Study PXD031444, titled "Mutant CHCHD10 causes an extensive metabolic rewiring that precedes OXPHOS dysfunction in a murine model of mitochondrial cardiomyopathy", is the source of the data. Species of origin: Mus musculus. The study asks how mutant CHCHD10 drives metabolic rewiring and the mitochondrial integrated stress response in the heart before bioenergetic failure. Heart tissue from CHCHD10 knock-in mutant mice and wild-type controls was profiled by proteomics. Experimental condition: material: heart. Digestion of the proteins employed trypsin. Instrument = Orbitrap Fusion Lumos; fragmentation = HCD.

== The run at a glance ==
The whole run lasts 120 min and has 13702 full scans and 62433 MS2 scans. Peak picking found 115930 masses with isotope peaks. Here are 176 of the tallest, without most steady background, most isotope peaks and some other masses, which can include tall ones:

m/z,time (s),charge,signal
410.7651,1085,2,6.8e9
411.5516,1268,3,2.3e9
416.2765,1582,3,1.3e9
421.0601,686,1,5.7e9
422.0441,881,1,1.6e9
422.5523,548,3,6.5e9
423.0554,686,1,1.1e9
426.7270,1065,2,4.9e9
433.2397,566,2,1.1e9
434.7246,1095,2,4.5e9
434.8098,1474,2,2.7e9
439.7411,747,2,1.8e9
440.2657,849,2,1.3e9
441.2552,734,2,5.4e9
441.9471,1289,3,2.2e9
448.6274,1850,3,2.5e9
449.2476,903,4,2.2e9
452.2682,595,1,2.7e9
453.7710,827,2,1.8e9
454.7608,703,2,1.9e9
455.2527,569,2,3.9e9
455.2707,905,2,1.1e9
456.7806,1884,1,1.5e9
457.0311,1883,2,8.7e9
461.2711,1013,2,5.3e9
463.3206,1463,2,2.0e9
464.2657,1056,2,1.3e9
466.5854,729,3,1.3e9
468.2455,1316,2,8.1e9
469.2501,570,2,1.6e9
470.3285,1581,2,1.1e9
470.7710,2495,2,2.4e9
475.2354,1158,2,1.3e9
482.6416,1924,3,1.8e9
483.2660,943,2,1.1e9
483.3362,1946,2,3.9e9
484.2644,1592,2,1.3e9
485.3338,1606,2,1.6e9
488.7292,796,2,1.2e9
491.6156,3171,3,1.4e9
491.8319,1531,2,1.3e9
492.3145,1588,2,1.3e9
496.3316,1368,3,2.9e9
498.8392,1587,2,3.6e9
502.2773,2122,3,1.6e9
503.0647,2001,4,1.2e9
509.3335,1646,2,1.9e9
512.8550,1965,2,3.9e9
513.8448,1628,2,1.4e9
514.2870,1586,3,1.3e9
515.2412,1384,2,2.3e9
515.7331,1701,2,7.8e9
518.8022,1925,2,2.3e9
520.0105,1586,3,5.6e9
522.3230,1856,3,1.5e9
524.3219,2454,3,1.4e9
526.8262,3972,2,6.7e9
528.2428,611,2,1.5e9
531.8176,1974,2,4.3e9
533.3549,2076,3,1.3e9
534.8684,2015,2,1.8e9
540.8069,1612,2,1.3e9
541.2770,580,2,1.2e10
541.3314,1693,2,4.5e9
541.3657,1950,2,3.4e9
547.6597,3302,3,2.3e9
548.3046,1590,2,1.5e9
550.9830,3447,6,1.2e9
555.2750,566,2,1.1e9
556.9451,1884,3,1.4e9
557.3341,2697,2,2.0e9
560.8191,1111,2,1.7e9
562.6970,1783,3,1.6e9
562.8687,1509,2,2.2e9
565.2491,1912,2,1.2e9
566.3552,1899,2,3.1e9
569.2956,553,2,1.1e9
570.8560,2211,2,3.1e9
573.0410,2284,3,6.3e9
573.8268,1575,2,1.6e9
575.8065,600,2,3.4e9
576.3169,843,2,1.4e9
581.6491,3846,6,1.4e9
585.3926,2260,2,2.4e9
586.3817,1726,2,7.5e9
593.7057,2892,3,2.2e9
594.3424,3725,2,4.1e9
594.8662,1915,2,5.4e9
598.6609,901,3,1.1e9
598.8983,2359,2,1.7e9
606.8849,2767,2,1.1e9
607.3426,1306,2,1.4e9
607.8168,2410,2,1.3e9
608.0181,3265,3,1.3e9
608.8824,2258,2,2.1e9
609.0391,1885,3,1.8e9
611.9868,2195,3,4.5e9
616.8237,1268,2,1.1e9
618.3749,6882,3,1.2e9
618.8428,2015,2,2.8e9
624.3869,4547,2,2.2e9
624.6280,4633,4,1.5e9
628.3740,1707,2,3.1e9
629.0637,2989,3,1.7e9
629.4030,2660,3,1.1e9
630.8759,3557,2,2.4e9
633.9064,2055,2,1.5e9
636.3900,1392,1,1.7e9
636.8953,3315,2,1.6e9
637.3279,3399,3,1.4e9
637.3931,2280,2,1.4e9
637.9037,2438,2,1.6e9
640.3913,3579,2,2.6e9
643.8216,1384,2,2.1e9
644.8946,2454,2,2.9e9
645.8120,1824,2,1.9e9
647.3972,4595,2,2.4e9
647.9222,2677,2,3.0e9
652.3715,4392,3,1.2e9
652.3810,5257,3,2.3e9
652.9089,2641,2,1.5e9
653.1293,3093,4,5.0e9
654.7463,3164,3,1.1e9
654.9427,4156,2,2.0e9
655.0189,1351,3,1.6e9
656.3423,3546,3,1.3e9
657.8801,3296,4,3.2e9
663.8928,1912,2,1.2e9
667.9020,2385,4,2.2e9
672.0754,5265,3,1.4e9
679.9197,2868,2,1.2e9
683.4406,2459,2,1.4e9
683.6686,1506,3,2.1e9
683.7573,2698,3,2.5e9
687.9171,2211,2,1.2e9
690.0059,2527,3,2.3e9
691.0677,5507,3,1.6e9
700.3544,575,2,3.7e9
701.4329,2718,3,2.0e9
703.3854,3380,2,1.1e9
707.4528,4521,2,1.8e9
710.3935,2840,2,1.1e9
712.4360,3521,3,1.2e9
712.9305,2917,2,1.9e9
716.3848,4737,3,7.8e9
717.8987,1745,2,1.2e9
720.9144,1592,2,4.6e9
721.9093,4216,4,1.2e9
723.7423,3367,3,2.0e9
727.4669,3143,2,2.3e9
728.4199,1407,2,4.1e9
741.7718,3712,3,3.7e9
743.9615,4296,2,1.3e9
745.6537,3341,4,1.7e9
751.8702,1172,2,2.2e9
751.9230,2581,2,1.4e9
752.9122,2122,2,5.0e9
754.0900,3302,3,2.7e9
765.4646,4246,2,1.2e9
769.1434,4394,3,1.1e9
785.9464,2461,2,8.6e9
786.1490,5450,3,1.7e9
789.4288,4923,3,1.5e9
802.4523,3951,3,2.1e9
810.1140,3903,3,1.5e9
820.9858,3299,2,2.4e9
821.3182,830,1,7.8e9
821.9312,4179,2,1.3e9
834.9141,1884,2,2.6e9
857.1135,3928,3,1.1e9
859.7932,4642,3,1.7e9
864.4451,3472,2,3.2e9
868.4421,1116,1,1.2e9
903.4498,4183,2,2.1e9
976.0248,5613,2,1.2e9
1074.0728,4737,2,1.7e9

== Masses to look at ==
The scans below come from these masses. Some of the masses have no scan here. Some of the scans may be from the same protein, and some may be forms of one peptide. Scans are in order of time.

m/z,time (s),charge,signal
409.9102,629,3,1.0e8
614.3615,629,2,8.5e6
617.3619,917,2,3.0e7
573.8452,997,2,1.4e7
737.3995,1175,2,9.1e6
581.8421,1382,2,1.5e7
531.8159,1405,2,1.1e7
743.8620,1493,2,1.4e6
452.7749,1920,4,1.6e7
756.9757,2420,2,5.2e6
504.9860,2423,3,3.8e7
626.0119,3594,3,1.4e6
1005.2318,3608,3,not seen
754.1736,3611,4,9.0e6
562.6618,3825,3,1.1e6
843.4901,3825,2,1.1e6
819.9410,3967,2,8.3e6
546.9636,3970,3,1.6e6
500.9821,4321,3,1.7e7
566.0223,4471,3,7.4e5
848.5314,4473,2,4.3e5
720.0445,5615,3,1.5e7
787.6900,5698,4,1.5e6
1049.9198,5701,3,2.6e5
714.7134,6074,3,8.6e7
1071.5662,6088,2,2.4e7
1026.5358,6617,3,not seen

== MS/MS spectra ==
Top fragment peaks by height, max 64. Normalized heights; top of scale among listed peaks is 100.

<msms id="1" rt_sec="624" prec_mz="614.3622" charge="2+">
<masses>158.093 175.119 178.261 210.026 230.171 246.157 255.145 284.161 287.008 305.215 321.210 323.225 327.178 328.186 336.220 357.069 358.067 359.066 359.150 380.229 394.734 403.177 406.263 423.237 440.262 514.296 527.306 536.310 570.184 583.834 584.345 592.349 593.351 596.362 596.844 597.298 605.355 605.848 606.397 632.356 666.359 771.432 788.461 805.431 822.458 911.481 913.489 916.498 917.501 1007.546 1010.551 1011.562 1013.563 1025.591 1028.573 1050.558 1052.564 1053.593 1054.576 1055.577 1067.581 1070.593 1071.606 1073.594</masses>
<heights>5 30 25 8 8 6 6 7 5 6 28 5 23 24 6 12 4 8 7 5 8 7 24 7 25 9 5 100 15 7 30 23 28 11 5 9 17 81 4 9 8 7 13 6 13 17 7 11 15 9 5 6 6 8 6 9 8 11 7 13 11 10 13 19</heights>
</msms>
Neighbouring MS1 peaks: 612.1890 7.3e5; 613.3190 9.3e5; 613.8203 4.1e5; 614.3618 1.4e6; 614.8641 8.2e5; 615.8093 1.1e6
Shortlist:
* (+304.21)-TPERPPAR (fairly confident)
From: Tripartite motif-containing protein 72 (Trim72, Q1XH17)
Ions assigned:
605.848	parent-NH3++
175.119	y1
440.262	y4
406.263	b1
605.355	parent-H2O++
788.461	b4
822.458	y7
1053.593	b7
596.362	y5
632.356	b3
394.734	b4++
423.237	y4-NH3
771.432	b4-NH3
246.157	y2
805.431	y7-NH3
305.215	whole tag
527.306	b7++
158.093	y1-NH3

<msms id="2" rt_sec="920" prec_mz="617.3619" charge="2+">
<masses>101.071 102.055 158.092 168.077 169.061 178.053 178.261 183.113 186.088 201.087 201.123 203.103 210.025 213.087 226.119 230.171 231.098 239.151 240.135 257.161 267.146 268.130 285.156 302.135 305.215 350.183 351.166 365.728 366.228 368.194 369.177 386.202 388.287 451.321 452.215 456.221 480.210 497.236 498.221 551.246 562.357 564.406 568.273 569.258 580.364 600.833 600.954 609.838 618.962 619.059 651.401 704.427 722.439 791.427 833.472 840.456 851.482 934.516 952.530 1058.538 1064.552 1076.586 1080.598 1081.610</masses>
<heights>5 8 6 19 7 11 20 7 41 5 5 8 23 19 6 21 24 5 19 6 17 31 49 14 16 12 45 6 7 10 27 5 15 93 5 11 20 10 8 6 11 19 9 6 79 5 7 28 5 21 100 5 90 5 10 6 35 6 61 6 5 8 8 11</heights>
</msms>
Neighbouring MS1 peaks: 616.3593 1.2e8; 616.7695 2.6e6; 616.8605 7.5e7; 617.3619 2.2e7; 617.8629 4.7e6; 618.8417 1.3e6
Shortlist: unidentified

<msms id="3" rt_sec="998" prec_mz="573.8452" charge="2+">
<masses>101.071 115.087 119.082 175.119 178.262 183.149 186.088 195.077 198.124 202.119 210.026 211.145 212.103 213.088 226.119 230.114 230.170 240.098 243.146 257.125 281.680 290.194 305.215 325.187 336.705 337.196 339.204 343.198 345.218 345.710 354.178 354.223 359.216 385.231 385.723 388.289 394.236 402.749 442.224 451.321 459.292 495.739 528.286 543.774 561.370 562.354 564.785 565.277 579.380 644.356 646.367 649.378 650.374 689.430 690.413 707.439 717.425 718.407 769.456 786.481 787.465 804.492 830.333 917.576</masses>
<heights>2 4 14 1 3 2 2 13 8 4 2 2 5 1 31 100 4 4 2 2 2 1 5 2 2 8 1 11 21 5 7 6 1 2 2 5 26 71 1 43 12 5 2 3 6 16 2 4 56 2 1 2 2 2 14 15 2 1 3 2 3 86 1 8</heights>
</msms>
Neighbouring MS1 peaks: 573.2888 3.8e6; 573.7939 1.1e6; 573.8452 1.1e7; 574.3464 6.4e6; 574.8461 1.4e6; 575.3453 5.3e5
Shortlist:
* TQLPQQK(+304.21) (confident)
From: Tripartite motif-containing protein 72 (Trim72, Q1XH17)
Ions assigned:
230.114	b2
804.492	y4
402.749	y4++
579.380	y2
451.321	y1
226.119	internal PQ
394.236	y4-NH3++
562.354	y2-NH3
707.439	y3
690.413	y3-NH3
459.292	y5++
343.198	b3
198.124	internal PQ-CO
917.576	y5
354.178	internal PQQ
561.370	y2-H2O
305.215	whole tag
212.103	b2-H2O
202.119	a2
787.465	y4-NH3
101.071	Q immonium
689.430	y3-H2O
183.149	internal LP-CO
211.145	internal LP
325.187	b3-H2O
786.481	y4-H2O
257.125	internal QQ
213.088	b2-NH3
339.204	internal QLP

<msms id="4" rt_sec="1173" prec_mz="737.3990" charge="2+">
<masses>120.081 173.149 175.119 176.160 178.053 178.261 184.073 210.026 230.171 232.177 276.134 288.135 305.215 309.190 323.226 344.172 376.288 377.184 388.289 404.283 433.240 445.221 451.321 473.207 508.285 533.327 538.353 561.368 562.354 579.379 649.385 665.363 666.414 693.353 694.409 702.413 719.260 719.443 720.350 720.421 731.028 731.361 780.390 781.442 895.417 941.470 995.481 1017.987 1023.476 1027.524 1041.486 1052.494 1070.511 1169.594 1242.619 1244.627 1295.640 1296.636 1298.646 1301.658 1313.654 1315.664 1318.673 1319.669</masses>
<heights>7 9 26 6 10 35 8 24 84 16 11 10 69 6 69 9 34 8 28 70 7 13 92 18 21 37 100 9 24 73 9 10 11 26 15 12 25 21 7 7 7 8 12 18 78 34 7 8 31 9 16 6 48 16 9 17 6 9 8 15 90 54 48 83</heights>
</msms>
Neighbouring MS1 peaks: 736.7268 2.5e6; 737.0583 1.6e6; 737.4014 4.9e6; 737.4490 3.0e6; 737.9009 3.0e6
Shortlist:
* (+304.21)-VEC(+57.02)SDQK(+304.21) (confident)
From: Tripartite motif-containing protein 72 (Trim72, Q1XH17)
Ions assigned:
451.321	y1
895.417	b5
579.379	y2
404.283	b1
305.215	whole tag
1070.511	y6
533.327	b2
941.470	y5
376.288	a1
1023.476	b6
693.353	b3
562.354	y2-NH3
781.442	y4
694.409	y3
780.390	b4
665.363	a3
561.368	y2-H2O
995.481	a6
1052.494	y6-H2O

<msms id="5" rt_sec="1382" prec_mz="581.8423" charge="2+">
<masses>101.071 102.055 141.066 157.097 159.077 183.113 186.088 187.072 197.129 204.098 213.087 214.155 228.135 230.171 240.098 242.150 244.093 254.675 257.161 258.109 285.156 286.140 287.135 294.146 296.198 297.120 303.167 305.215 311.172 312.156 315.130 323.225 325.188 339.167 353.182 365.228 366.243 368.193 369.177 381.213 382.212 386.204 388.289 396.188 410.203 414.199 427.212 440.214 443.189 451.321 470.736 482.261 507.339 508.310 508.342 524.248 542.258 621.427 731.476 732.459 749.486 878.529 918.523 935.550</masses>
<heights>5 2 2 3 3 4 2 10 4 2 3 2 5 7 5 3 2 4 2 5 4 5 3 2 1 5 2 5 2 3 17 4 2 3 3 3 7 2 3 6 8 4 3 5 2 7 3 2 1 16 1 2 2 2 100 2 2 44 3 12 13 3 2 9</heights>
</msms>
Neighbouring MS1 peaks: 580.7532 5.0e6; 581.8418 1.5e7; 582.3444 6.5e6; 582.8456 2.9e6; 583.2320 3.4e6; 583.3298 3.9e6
Shortlist:
* GAVGEQLGK(+304.21) (confident)
From: Tripartite motif-containing protein 72 (Trim72, Q1XH17)
Ions assigned:
508.342	y2
621.427	y3
315.130	internal GEQ
451.321	y1
749.486	y4
732.459	y4-NH3
187.072	internal GE
935.550	y6
414.199	b5
228.135	b3
305.215	whole tag
396.188	b5-H2O
101.071	a2
297.120	internal GEQ-H2O
258.109	internal EQ
240.098	internal EQ-H2O
286.140	internal VGE
285.156	b4
386.204	a5
157.097	internal VG
159.077	internal GE-CO
242.150	internal QL
731.476	y4-H2O
878.529	y5
524.248	b6-H2O
214.155	internal QL-CO
257.161	a4
918.523	y6-NH3
542.258	b6
102.055	E immonium

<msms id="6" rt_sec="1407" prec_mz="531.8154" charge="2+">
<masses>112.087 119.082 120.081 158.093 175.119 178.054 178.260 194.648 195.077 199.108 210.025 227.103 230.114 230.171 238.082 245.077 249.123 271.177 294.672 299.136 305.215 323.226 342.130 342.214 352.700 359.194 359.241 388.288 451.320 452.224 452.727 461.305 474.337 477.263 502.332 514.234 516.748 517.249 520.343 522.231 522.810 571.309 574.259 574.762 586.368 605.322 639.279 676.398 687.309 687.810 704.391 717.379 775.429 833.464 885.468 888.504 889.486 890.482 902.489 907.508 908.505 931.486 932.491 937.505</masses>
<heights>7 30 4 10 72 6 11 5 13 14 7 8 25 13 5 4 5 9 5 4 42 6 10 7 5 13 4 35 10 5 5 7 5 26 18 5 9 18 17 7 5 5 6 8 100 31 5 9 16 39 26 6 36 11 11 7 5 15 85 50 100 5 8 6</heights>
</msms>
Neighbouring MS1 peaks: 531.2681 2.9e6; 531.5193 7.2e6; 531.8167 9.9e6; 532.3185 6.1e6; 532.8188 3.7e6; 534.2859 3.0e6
Shortlist:
* (+304.21)-GDAGVALR (confident)
From: Tripartite motif-containing protein 72 (Trim72, Q1XH17)
Ions assigned:
586.368	y6
175.119	y1
305.215	whole tag
775.429	b6
605.322	b4
704.391	b5
477.263	b2
158.093	y1-NH3
271.177	y2-NH3
676.398	a5
342.214	y3-NH3
112.087	R-NH3 immonium
888.504	b7
522.810	parent-H2O++
359.241	y3

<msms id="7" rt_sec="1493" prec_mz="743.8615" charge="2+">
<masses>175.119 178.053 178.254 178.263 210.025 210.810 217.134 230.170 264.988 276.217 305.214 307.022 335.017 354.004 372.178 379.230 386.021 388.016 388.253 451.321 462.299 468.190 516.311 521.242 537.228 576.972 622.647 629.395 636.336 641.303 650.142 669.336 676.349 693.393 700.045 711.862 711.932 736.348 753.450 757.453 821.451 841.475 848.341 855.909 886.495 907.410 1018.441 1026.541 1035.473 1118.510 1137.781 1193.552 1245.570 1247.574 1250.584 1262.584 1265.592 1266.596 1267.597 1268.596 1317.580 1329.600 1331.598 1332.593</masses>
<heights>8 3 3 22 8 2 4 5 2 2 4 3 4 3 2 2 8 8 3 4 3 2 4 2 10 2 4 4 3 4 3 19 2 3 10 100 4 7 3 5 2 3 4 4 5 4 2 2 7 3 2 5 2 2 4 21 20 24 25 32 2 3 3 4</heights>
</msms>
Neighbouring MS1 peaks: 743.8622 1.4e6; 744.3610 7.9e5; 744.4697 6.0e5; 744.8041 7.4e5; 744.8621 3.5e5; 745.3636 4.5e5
Shortlist:
* (+304.21)-M(+15.99)QLQEAC(+57.02)MR (fairly confident)
From: Tripartite motif-containing protein 72 (Trim72, Q1XH17)
Ions assigned:
711.862	parent-CH4SO++
537.228	y4
175.119	y1
1035.473	y8
886.495	b5-CH4SO
757.453	b4-CH4SO
305.214	whole tag
907.410	y7
516.311	b2-CH4SO
629.395	b3-CH4SO
693.393	b3
1018.441	y8-NH3
821.451	b4

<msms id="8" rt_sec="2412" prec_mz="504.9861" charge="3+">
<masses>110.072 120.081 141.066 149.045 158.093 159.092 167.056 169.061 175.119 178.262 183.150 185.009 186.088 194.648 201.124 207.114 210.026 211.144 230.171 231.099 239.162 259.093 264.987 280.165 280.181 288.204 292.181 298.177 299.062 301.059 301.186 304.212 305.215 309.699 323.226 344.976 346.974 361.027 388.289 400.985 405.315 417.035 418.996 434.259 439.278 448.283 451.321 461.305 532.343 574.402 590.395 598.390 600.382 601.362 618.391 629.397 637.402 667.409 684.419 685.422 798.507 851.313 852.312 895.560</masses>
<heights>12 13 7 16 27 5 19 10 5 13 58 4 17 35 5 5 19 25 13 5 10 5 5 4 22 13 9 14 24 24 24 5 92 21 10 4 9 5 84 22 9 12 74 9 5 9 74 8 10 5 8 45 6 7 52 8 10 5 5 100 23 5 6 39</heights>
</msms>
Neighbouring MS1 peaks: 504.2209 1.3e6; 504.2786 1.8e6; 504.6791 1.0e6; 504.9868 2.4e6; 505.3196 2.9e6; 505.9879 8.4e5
Shortlist:
* NAK(+304.21)PLSFK(+304.21) (confident)
From: Peptidyl-prolyl cis-trans isomerase FKBP3 (Fkbp3, Q62446)
Ions assigned:
685.422	y3
305.215	whole tag
451.321	y1
618.391	b3
598.390	y2
895.560	y5
158.093	a2
301.186	b3-NH3++
798.507	y4
309.699	b3++
186.088	b2
298.177	internal PLS
120.081	F immonium
169.061	b2-NH3
448.283	y5++
590.395	a3
601.362	b3-NH3
600.382	b3-H2O
667.409	y3-H2O
439.278	y5-H2O++
280.165	internal PLS-H2O

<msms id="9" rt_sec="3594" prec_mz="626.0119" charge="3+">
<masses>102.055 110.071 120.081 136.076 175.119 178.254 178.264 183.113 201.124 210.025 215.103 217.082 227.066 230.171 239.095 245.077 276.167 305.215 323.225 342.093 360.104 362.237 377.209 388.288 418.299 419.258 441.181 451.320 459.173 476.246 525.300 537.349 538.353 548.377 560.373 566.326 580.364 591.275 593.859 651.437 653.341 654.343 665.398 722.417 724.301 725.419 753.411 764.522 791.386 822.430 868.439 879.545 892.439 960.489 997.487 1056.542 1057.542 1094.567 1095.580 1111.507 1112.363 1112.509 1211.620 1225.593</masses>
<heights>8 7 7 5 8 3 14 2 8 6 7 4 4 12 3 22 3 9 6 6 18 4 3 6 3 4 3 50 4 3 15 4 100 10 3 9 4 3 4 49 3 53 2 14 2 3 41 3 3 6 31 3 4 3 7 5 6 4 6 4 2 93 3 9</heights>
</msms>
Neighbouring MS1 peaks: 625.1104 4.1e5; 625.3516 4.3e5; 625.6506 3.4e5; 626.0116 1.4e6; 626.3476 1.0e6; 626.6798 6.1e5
Shortlist:
* (+304.21)-GYEVDEDIISK(+304.21) (confident)
From: Torsin-1A (Tor1a, Q9ER39)
Ions assigned:
538.353	y2
1112.509	b7
654.343	b3
451.320	y1
651.437	y3
753.411	b4
868.439	b5
245.077	internal DE
360.104	internal DED
525.300	b2
1225.593	b8
305.215	whole tag
201.124	internal IS
102.055	E immonium
215.103	internal VD
997.487	b6
342.093	internal DED-H2O
136.076	Y immonium
217.082	internal DE-CO
459.173	internal VDED
227.066	internal DE-H2O
362.237	b1
725.419	a4
764.522	y4
879.545	y5
183.113	internal IS-H2O
Another precursor seems to contribute: (+304.21)-NFVGPPHFQVIC(+57.02)R, charge 3, m/z 625.67; its peaks: y1 175.119, b2 566.326, b3 665.398, b4 722.417, y6 822.430, y8 1056.542

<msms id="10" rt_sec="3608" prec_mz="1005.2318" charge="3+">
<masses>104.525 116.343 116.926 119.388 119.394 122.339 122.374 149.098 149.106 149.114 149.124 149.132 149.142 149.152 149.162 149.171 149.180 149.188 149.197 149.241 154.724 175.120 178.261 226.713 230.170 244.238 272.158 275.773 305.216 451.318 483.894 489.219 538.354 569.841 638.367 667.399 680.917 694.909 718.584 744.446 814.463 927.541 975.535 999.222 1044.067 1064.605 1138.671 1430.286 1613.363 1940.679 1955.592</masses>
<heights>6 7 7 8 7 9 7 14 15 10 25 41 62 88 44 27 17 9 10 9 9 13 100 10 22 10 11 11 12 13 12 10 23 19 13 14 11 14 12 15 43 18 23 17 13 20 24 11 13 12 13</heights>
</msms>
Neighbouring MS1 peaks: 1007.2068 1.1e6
Shortlist:
* (+304.21)-TANK(+304.21)DHLVNAYNHLFESK(+304.21) (confident)
From: Peptidyl-prolyl cis-trans isomerase FKBP3 (Fkbp3, Q62446)
Ions assigned:
814.463	y4
1138.671	b5
538.354	y2
975.535	b12++
1064.605	y6
569.841	b5++
927.541	y5
999.222	parent-H2O+++
744.446	b8++
667.399	y3
694.909	b7++
1044.067	b13++
451.318	y1
638.367	b6++
305.216	whole tag

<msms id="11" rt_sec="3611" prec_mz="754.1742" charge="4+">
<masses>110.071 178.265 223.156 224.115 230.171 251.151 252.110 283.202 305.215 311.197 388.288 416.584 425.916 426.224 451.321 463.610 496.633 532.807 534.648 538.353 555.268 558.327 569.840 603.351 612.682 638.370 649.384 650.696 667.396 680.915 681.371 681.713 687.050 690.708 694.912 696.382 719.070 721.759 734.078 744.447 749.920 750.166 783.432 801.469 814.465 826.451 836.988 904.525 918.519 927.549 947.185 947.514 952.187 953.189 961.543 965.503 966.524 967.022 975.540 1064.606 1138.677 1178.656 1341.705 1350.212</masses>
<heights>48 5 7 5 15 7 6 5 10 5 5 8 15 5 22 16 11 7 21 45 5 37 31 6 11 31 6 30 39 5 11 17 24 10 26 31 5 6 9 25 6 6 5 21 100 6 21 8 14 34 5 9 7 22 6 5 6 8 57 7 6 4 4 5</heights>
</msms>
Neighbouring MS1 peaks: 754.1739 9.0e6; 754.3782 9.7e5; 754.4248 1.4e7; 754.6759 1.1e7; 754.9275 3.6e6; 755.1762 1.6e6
Same neutral mass as scan 10, in a different charge state and at about the same time. Recurring here: scan 10's b8++, b12++, y1, y2, y3, y4, y5 and y6.
Shortlist:
* (+304.21)-TANK(+304.21)DHLVNAYNHLFESK(+304.21) (confident)
From: Peptidyl-prolyl cis-trans isomerase FKBP3 (Fkbp3, Q62446)
Ions assigned:
814.465	y4
975.540	b12++
110.071	H immonium
538.353	y2
667.396	y3
558.327	b10+++
927.549	y5
696.382	b13+++
569.840	b5++
638.370	b6++
650.696	b12+++
694.912	b7++
744.447	b8++
451.321	y1
836.988	b10++
534.648	b9+++
801.469	b9++
463.610	b7+++
425.916	b6+++
918.519	b11++
496.633	b8+++
612.682	b11+++
305.215	whole tag
734.078	b14+++
967.022	b12-NH3++
1064.606	y6
251.151	internal HL
223.156	internal HL-CO
532.807	y6++
649.384	y3-H2O
750.166	parent-NH3++++ iso1
252.110	internal NH
1138.677	b5
749.920	parent-NH3++++
224.115	internal NH-CO
1341.705	y8
1178.656	y7

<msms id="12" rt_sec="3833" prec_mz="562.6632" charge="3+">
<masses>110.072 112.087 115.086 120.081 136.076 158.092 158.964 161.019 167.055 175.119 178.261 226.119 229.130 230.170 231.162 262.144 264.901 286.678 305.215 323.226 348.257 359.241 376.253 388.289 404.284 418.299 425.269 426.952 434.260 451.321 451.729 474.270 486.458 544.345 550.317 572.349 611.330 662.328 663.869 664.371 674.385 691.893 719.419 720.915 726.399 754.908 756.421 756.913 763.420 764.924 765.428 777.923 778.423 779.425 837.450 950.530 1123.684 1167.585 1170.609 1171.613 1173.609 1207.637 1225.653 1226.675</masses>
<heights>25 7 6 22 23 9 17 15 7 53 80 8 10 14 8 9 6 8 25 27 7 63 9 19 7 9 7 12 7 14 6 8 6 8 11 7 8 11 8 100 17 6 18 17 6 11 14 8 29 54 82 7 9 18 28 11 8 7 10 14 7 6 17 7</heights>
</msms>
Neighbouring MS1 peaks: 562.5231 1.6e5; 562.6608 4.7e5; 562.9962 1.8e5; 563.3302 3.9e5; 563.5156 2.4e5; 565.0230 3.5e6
Shortlist:
* (+304.21)-RQFIYSLDLAR (confident)
From: GDP-L-fucose synthase (Gfus, P23591)
Ions assigned:
664.371	b8++
359.241	y3
175.119	y1
837.450	y7
305.215	whole tag
136.076	Y immonium
120.081	F immonium
719.419	b3-NH3
674.385	y6
720.915	b9++
1225.653	y10
756.421	b10++
950.530	y8
550.317	b6++
229.130	y2-NH3
158.092	y1-NH3
474.270	y4
286.678	b2-NH3++
231.162	b1++
572.349	b2-NH3
112.087	R-NH3 immonium
425.269	b4++
1207.637	y10-H2O

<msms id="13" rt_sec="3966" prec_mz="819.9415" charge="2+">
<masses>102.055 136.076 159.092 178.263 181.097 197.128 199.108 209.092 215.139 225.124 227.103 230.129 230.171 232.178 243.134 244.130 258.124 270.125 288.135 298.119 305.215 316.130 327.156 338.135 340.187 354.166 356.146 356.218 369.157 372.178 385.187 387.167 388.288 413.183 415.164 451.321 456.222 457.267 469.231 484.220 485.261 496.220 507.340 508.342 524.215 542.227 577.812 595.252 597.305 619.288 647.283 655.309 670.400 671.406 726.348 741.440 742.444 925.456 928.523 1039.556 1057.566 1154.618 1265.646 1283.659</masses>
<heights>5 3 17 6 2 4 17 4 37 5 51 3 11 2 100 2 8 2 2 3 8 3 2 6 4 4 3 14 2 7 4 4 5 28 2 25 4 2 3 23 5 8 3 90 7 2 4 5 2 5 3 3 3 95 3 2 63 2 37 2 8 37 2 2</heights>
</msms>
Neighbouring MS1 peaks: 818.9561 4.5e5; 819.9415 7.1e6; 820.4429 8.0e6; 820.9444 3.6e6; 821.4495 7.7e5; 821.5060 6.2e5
Shortlist:
* LEIEPEWAYGK(+304.21) (confident)
From: Peptidyl-prolyl cis-trans isomerase FKBP3 (Fkbp3, Q62446)
Ions assigned:
243.134	b2
671.406	y3
508.342	y2
742.444	y4
227.103	internal EP
215.139	a2
1154.618	y7
928.523	y5
413.183	internal PEW
451.321	y1
484.220	internal PEWA
199.108	internal EP-CO
159.092	W immonium
356.218	b3
1057.566	y6
305.215	whole tag
258.124	internal WA
372.178	internal EIE
338.135	internal EPE-H2O
102.055	E immonium
225.124	b2-H2O
485.261	b4
577.812	y7++
209.092	internal EP-H2O
340.187	internal IEP
387.167	internal EWA
354.166	internal EIE-H2O
316.130	internal EW
136.076	Y immonium
298.119	internal EW-H2O
647.283	internal PEWAY
230.129	internal WA-CO
469.231	internal EIEP
356.146	internal EPE
457.267	a4
288.135	internal EW-CO
369.157	internal EWA-H2O
542.227	internal EPEW
1039.556	y6-H2O
1283.659	y8
1265.646	y8-H2O

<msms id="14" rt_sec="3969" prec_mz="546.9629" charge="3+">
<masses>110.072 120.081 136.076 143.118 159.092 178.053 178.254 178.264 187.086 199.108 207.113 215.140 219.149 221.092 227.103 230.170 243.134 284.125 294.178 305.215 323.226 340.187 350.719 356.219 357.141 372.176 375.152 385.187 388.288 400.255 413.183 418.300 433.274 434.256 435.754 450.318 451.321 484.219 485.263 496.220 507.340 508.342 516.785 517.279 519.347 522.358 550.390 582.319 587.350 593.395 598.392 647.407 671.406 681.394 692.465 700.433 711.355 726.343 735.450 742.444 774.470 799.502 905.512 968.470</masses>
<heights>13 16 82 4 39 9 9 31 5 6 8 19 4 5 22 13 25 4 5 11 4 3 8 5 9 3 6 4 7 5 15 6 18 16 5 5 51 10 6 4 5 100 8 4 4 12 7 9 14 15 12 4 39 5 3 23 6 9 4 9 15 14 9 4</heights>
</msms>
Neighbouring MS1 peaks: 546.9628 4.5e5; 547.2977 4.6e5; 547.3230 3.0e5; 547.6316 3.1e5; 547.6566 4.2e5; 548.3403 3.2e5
The same neutral mass as scan 13, at another charge and at about the same time. Recurring here: scan 13's b2, b3, b4, y1, y2, y3 and y4.
Shortlist:
* LEIEPEWAYGK(+304.21) (confident)
From: Peptidyl-prolyl cis-trans isomerase FKBP3 (Fkbp3, Q62446)
Ions assigned:
508.342	y2
136.076	Y immonium
451.321	y1
159.092	W immonium
671.406	y3
243.134	b2
227.103	internal EP
215.140	a2
413.183	internal PEW
305.215	whole tag
484.219	internal PEWA
742.444	y4
582.319	b5
711.355	b6
485.263	b4
199.108	internal EP-CO
356.219	b3
221.092	internal YG
968.470	b8
340.187	internal IEP
372.176	internal EIE

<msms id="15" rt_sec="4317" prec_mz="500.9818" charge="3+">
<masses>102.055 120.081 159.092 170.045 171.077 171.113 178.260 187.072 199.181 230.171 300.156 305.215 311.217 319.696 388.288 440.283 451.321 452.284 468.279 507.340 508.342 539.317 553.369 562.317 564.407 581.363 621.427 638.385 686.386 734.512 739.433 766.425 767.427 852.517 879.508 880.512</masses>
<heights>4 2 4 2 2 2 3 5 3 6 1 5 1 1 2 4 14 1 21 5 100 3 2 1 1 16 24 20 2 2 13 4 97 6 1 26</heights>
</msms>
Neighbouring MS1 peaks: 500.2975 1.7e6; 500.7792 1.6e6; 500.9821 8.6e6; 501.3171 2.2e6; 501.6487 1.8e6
Shortlist: no reliable match

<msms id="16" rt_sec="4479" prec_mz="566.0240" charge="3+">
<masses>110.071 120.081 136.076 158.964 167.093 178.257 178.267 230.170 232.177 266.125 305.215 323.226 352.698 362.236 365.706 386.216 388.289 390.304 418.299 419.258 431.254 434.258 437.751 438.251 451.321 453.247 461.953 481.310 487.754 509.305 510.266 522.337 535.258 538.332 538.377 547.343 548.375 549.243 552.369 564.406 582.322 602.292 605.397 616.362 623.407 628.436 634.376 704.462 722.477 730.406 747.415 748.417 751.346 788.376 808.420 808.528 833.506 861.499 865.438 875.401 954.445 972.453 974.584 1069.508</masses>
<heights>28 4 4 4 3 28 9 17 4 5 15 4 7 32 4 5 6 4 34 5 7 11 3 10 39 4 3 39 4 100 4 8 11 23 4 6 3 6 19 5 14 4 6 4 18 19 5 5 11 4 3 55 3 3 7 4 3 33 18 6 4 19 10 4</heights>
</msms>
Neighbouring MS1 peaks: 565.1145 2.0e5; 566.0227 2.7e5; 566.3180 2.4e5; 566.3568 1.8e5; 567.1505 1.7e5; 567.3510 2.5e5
Shortlist:
* (+304.21)-EISNLLVATK(+304.21) (confident)
From: Tyrosine-protein kinase JAK1 (Jak1, P52332)
Ions assigned:
748.417	b4
451.321	y1
861.499	b5
552.369	y2
623.407	y3
305.215	whole tag
722.477	y4
434.258	b1
974.584	b6
605.397	y3-H2O
547.343	b2
634.376	b3
704.462	y4-H2O
730.406	b4-H2O
616.362	b3-H2O
833.506	a5
Another precursor seems to contribute: (+304.21)-IPLPPSWTDNPR, charge 3, m/z 566.32; its peaks: y3 386.216, y5 602.292, b3 628.436, y7 875.401, y8 972.453, y9 1069.508

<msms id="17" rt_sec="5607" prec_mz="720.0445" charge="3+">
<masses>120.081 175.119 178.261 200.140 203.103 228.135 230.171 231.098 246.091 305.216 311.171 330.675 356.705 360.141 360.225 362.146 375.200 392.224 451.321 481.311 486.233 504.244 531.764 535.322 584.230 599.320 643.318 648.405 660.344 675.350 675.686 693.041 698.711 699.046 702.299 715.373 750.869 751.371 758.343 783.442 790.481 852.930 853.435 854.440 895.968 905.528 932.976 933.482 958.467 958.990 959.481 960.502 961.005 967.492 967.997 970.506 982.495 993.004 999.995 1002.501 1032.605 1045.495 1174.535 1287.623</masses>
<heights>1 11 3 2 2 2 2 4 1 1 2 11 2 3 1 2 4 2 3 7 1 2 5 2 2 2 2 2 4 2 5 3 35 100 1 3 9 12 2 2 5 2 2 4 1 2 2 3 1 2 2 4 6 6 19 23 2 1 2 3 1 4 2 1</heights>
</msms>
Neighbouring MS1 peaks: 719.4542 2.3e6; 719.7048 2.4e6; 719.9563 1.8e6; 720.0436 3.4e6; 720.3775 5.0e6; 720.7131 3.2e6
Shortlist:
* (+304.21)-M(+15.99)FLAALESSLDREAER (fairly confident)
From: Tripartite motif-containing protein 72 (Trim72, Q1XH17)
Ions assigned:
698.711	parent-CH4SO+++
175.119	y1
330.675	y5++
531.764	y9++
790.481	b5-CH4SO
660.344	y5
375.200	y3
1045.495	y9-NH3
1174.535	y10-NH3
599.320	b2
504.244	y4
648.405	b3-CH4SO
535.322	b2-CH4SO
643.318	y5-NH3
783.442	b4
758.343	y6-NH3
120.081	F immonium
958.467	y8-NH3
486.233	y4-H2O
1287.623	y11-NH3
305.216	whole tag
1032.605	b7-CH4SO

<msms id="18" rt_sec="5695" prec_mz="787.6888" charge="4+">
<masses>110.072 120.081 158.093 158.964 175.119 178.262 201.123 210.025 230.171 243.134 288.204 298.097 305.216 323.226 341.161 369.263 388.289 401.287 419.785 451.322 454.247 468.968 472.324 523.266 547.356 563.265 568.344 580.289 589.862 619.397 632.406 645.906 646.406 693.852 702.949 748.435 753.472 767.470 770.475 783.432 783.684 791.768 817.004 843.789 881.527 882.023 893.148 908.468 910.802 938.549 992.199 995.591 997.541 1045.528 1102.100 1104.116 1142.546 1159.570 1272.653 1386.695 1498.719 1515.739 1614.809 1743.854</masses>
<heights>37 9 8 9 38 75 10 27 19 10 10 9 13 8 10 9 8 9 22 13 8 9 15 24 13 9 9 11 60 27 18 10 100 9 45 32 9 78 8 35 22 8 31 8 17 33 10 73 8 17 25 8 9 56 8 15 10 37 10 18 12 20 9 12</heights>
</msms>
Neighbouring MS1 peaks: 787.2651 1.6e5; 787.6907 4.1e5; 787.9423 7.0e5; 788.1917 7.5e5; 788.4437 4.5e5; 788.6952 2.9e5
Shortlist:
* (+304.21)-K(+304.21)TPWGIIEVENLNHC(+57.02)EFALLR (confident)
From: Neuronal-specific septin-3 (Septin3, Q9Z1S5)
Ions assigned:
646.406	b6++
767.470	b8++
908.468	y7
589.862	b5++
1045.528	y8
702.949	b7++
175.119	y1
110.072	H immonium
1159.570	y9
783.432	parent-NH3++++
882.023	b10++ iso1
748.435	y6
817.004	b9++
619.397	y5
523.266	y8++
783.684	parent-NH3++++ iso1
419.785	b2++
1515.739	y12
1386.695	y11
938.549	b11++
881.527	b10++
472.324	y4
305.216	whole tag
1743.854	y14
1498.719	y12-NH3
580.289	y9++
288.204	y2
341.161	internal PWG
1142.546	y9-NH3
1272.653	y10
243.134	internal IE
120.081	F immonium
1614.809	y13
693.852	y11++
298.097	internal HC(+57.02)
369.263	b1++
401.287	y3
454.247	internal PWGI
843.789	b16+++
158.093	y1-NH3

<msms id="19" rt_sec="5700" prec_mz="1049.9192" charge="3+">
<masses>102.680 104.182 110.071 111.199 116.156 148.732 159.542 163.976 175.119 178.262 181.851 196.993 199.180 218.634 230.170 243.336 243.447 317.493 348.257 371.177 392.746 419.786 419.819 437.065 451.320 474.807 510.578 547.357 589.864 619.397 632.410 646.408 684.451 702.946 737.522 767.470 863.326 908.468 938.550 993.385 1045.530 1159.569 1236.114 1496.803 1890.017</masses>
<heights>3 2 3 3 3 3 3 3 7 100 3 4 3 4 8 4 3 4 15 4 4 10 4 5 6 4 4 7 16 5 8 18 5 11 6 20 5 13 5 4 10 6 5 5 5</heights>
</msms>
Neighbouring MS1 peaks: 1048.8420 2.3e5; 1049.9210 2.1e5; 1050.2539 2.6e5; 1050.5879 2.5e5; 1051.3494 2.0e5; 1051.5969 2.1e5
Same neutral mass as scan 18, in a different charge state and at about the same time. Shared peaks include that scan's b7++, b8++, b11++, y1, y5, y7, y8 and y9.
Shortlist:
* (+304.21)-K(+304.21)TPWGIIEVENLNHC(+57.02)EFALLR (confident)
From: Neuronal-specific septin-3 (Septin3, Q9Z1S5)
Ions assigned:
767.470	b8++
646.408	b6++
589.864	b5++
908.468	y7
702.946	b7++
1045.530	y8
419.786	b2++
175.119	y1
737.522	b1
1159.569	y9
938.550	b11++
619.397	y5
110.071	H immonium

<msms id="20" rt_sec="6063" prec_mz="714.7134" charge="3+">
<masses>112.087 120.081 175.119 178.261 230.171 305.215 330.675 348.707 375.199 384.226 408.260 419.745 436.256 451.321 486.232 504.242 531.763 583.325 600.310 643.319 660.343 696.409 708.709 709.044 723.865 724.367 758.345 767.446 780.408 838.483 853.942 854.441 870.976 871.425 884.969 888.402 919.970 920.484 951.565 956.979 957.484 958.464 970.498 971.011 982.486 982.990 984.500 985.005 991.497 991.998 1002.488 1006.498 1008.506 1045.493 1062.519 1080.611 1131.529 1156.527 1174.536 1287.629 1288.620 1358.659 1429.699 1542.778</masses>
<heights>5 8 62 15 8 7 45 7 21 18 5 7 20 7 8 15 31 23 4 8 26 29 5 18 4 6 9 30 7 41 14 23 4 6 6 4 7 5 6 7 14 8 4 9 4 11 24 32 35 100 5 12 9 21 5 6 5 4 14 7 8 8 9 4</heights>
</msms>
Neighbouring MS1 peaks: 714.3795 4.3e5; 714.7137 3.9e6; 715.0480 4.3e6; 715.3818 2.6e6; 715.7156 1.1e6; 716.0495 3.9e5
Compared with scan 17, this peptide measures about 15.99 Da lighter. The peaks in common include that scan's y1, y3, y4, y5, y5++ and y9++. Moved by the same mass: that scan's b2 to 583.325, b4 to 767.446.
Shortlist:
* (+304.21)-MFLAALESSLDREAER (confident)
From: Tripartite motif-containing protein 72 (Trim72, Q1XH17)
Ions assigned:
175.119	y1
330.675	y5++
838.483	b5
985.005	b15++ iso1
531.763	y9++
767.446	b4
696.409	b3
660.343	y5
984.500	b15++
583.325	b2
854.441	y15++ iso1
1045.493	y9-NH3
375.199	y3
436.256	b1
709.044	parent-NH3+++
504.242	y4
957.484	y8-H2O
853.942	y15++
1174.536	y10-NH3
758.345	y6-NH3
1429.699	y13-NH3
958.464	y8-NH3
486.232	y4-H2O
1358.659	y12-NH3
643.319	y5-NH3
120.081	F immonium
780.408	y14++
1287.629	y11-NH3
305.215	whole tag
871.425	y7-NH3
951.565	b6
724.367	y13++ iso1
1080.611	b7
112.087	R-NH3 immonium
408.260	a1
1062.519	y9
708.709	parent-H2O+++
723.865	y13++
1542.778	y14-NH3

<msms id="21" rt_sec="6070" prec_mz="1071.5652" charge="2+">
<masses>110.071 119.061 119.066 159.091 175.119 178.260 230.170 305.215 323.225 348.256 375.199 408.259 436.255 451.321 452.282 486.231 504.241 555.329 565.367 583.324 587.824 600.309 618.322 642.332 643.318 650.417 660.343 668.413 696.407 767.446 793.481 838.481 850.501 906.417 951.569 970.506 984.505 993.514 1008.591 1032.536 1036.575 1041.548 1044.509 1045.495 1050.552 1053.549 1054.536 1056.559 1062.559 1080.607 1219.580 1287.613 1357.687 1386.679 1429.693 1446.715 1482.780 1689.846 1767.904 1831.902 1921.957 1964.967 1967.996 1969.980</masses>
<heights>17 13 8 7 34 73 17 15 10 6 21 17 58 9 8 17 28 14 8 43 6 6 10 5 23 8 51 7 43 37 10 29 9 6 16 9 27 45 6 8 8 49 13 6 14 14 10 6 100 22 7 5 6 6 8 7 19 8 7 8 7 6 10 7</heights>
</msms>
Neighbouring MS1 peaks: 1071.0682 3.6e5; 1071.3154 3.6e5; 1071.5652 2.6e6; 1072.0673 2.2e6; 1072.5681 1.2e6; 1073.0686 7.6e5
Same neutral mass as scan 20, at another charge and at about the same time. Shared peaks include that scan's b5, b6, b7, b15++, y1, y3, y4 and y5.
Shortlist:
* (+304.21)-MFLAALESSLDREAER (confident)
From: Tripartite motif-containing protein 72 (Trim72, Q1XH17)
Ions assigned:
1062.559	parent-H2O++
436.255	b1
660.343	y5
583.324	b2
696.407	b3
767.446	b4
175.119	y1
838.481	b5
504.241	y4
984.505	b15++
643.318	y5-NH3
1080.607	b7
375.199	y3
1482.780	b11
486.231	y4-H2O
408.259	a1
951.569	b6
305.215	whole tag
555.329	a2
1044.509	y9-H2O
1967.996	b15
1689.846	y15-NH3
1429.693	y13-NH3
1446.715	y13
668.413	a3
1045.495	y9-NH3
642.332	y5-H2O
1287.613	y11-NH3

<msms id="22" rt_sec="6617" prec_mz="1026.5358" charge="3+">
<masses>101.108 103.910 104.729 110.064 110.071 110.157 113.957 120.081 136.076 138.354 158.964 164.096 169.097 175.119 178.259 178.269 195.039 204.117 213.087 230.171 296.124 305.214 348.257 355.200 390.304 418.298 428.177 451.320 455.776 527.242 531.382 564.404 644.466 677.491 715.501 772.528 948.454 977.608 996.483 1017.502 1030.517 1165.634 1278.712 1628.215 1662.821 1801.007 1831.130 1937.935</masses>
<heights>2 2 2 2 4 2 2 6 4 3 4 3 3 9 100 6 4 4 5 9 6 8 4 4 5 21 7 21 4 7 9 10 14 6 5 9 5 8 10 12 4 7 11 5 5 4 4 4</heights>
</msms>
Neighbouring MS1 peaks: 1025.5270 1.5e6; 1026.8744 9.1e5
Shortlist:
* (+304.21)-LLLAGYDDFNC(+57.02)NVWDALK(+304.21)ADR (fairly confident)
From: Guanine nucleotide-binding protein G(I)/G(S)/G(T) subunit beta-1 (Gnb1, P62874)
Ions assigned:
418.298	b1
644.466	b3
1278.712	y8
772.528	b5
175.119	y1
531.382	b2
305.214	whole tag
977.608	y6
1165.634	b8
120.081	F immonium
390.304	a1
715.501	b4
136.076	Y immonium

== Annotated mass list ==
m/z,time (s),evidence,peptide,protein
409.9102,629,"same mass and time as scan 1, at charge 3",(+304.21)-TPERPPAR,Trim72
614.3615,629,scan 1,(+304.21)-TPERPPAR,Trim72
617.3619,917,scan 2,unknown,-
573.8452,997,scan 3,TQLPQQK(+304.21),Trim72
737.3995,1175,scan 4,(+304.21)-VEC(+57.02)SDQK(+304.21),Trim72
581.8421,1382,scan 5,GAVGEQLGK(+304.21),Trim72
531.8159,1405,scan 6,(+304.21)-GDAGVALR,Trim72
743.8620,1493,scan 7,(+304.21)-M(+15.99)QLQEAC(+57.02)MR,Trim72
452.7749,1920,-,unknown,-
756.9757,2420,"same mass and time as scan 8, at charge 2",NAK(+304.21)PLSFK(+304.21),Fkbp3
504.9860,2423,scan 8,NAK(+304.21)PLSFK(+304.21),Fkbp3
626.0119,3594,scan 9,(+304.21)-GYEVDEDIISK(+304.21),Tor1a
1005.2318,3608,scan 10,(+304.21)-TANK(+304.21)DHLVNAYNHLFESK(+304.21),Fkbp3
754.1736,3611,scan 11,(+304.21)-TANK(+304.21)DHLVNAYNHLFESK(+304.21),Fkbp3
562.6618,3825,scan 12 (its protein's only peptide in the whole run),(+304.21)-RQFIYSLDLAR,Gfus (rests on one peptide)
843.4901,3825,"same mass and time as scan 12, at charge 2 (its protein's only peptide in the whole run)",(+304.21)-RQFIYSLDLAR,Gfus (rests on one peptide)
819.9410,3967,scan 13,LEIEPEWAYGK(+304.21),Fkbp3
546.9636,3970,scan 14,LEIEPEWAYGK(+304.21),Fkbp3
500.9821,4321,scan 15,unknown,-
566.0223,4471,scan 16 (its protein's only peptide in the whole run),(+304.21)-EISNLLVATK(+304.21),Jak1 (rests on one peptide)
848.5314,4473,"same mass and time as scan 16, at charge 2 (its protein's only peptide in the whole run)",(+304.21)-EISNLLVATK(+304.21),Jak1 (rests on one peptide)
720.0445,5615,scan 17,(+304.21)-M(+15.99)FLAALESSLDREAER,Trim72
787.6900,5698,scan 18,(+304.21)-K(+304.21)TPWGIIEVENLNHC(+57.02)EFALLR,Septin3
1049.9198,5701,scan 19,(+304.21)-K(+304.21)TPWGIIEVENLNHC(+57.02)EFALLR,Septin3
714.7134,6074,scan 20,(+304.21)-MFLAALESSLDREAER,Trim72
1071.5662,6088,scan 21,(+304.21)-MFLAALESSLDREAER,Trim72
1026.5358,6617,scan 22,(+304.21)-LLLAGYDDFNC(+57.02)NVWDALK(+304.21)ADR,Gnb1

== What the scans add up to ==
- Scans 1, 3, 4, 5, 6, 7, 17, 20 and 21: 7 peptides of Tripartite motif-containing protein 72 (Trim72, Q1XH17). These scans cover residues 131-146, 170-178, 181-196, 199-206, 311-317 and 405-412 of its 477 residues.
- Scans 8, 10, 11, 13 and 14: 3 peptides of Peptidyl-prolyl cis-trans isomerase FKBP3 (Fkbp3, Q62446). These scans cover residues 53-70, 158-165 and 190-200 of its 224 residues.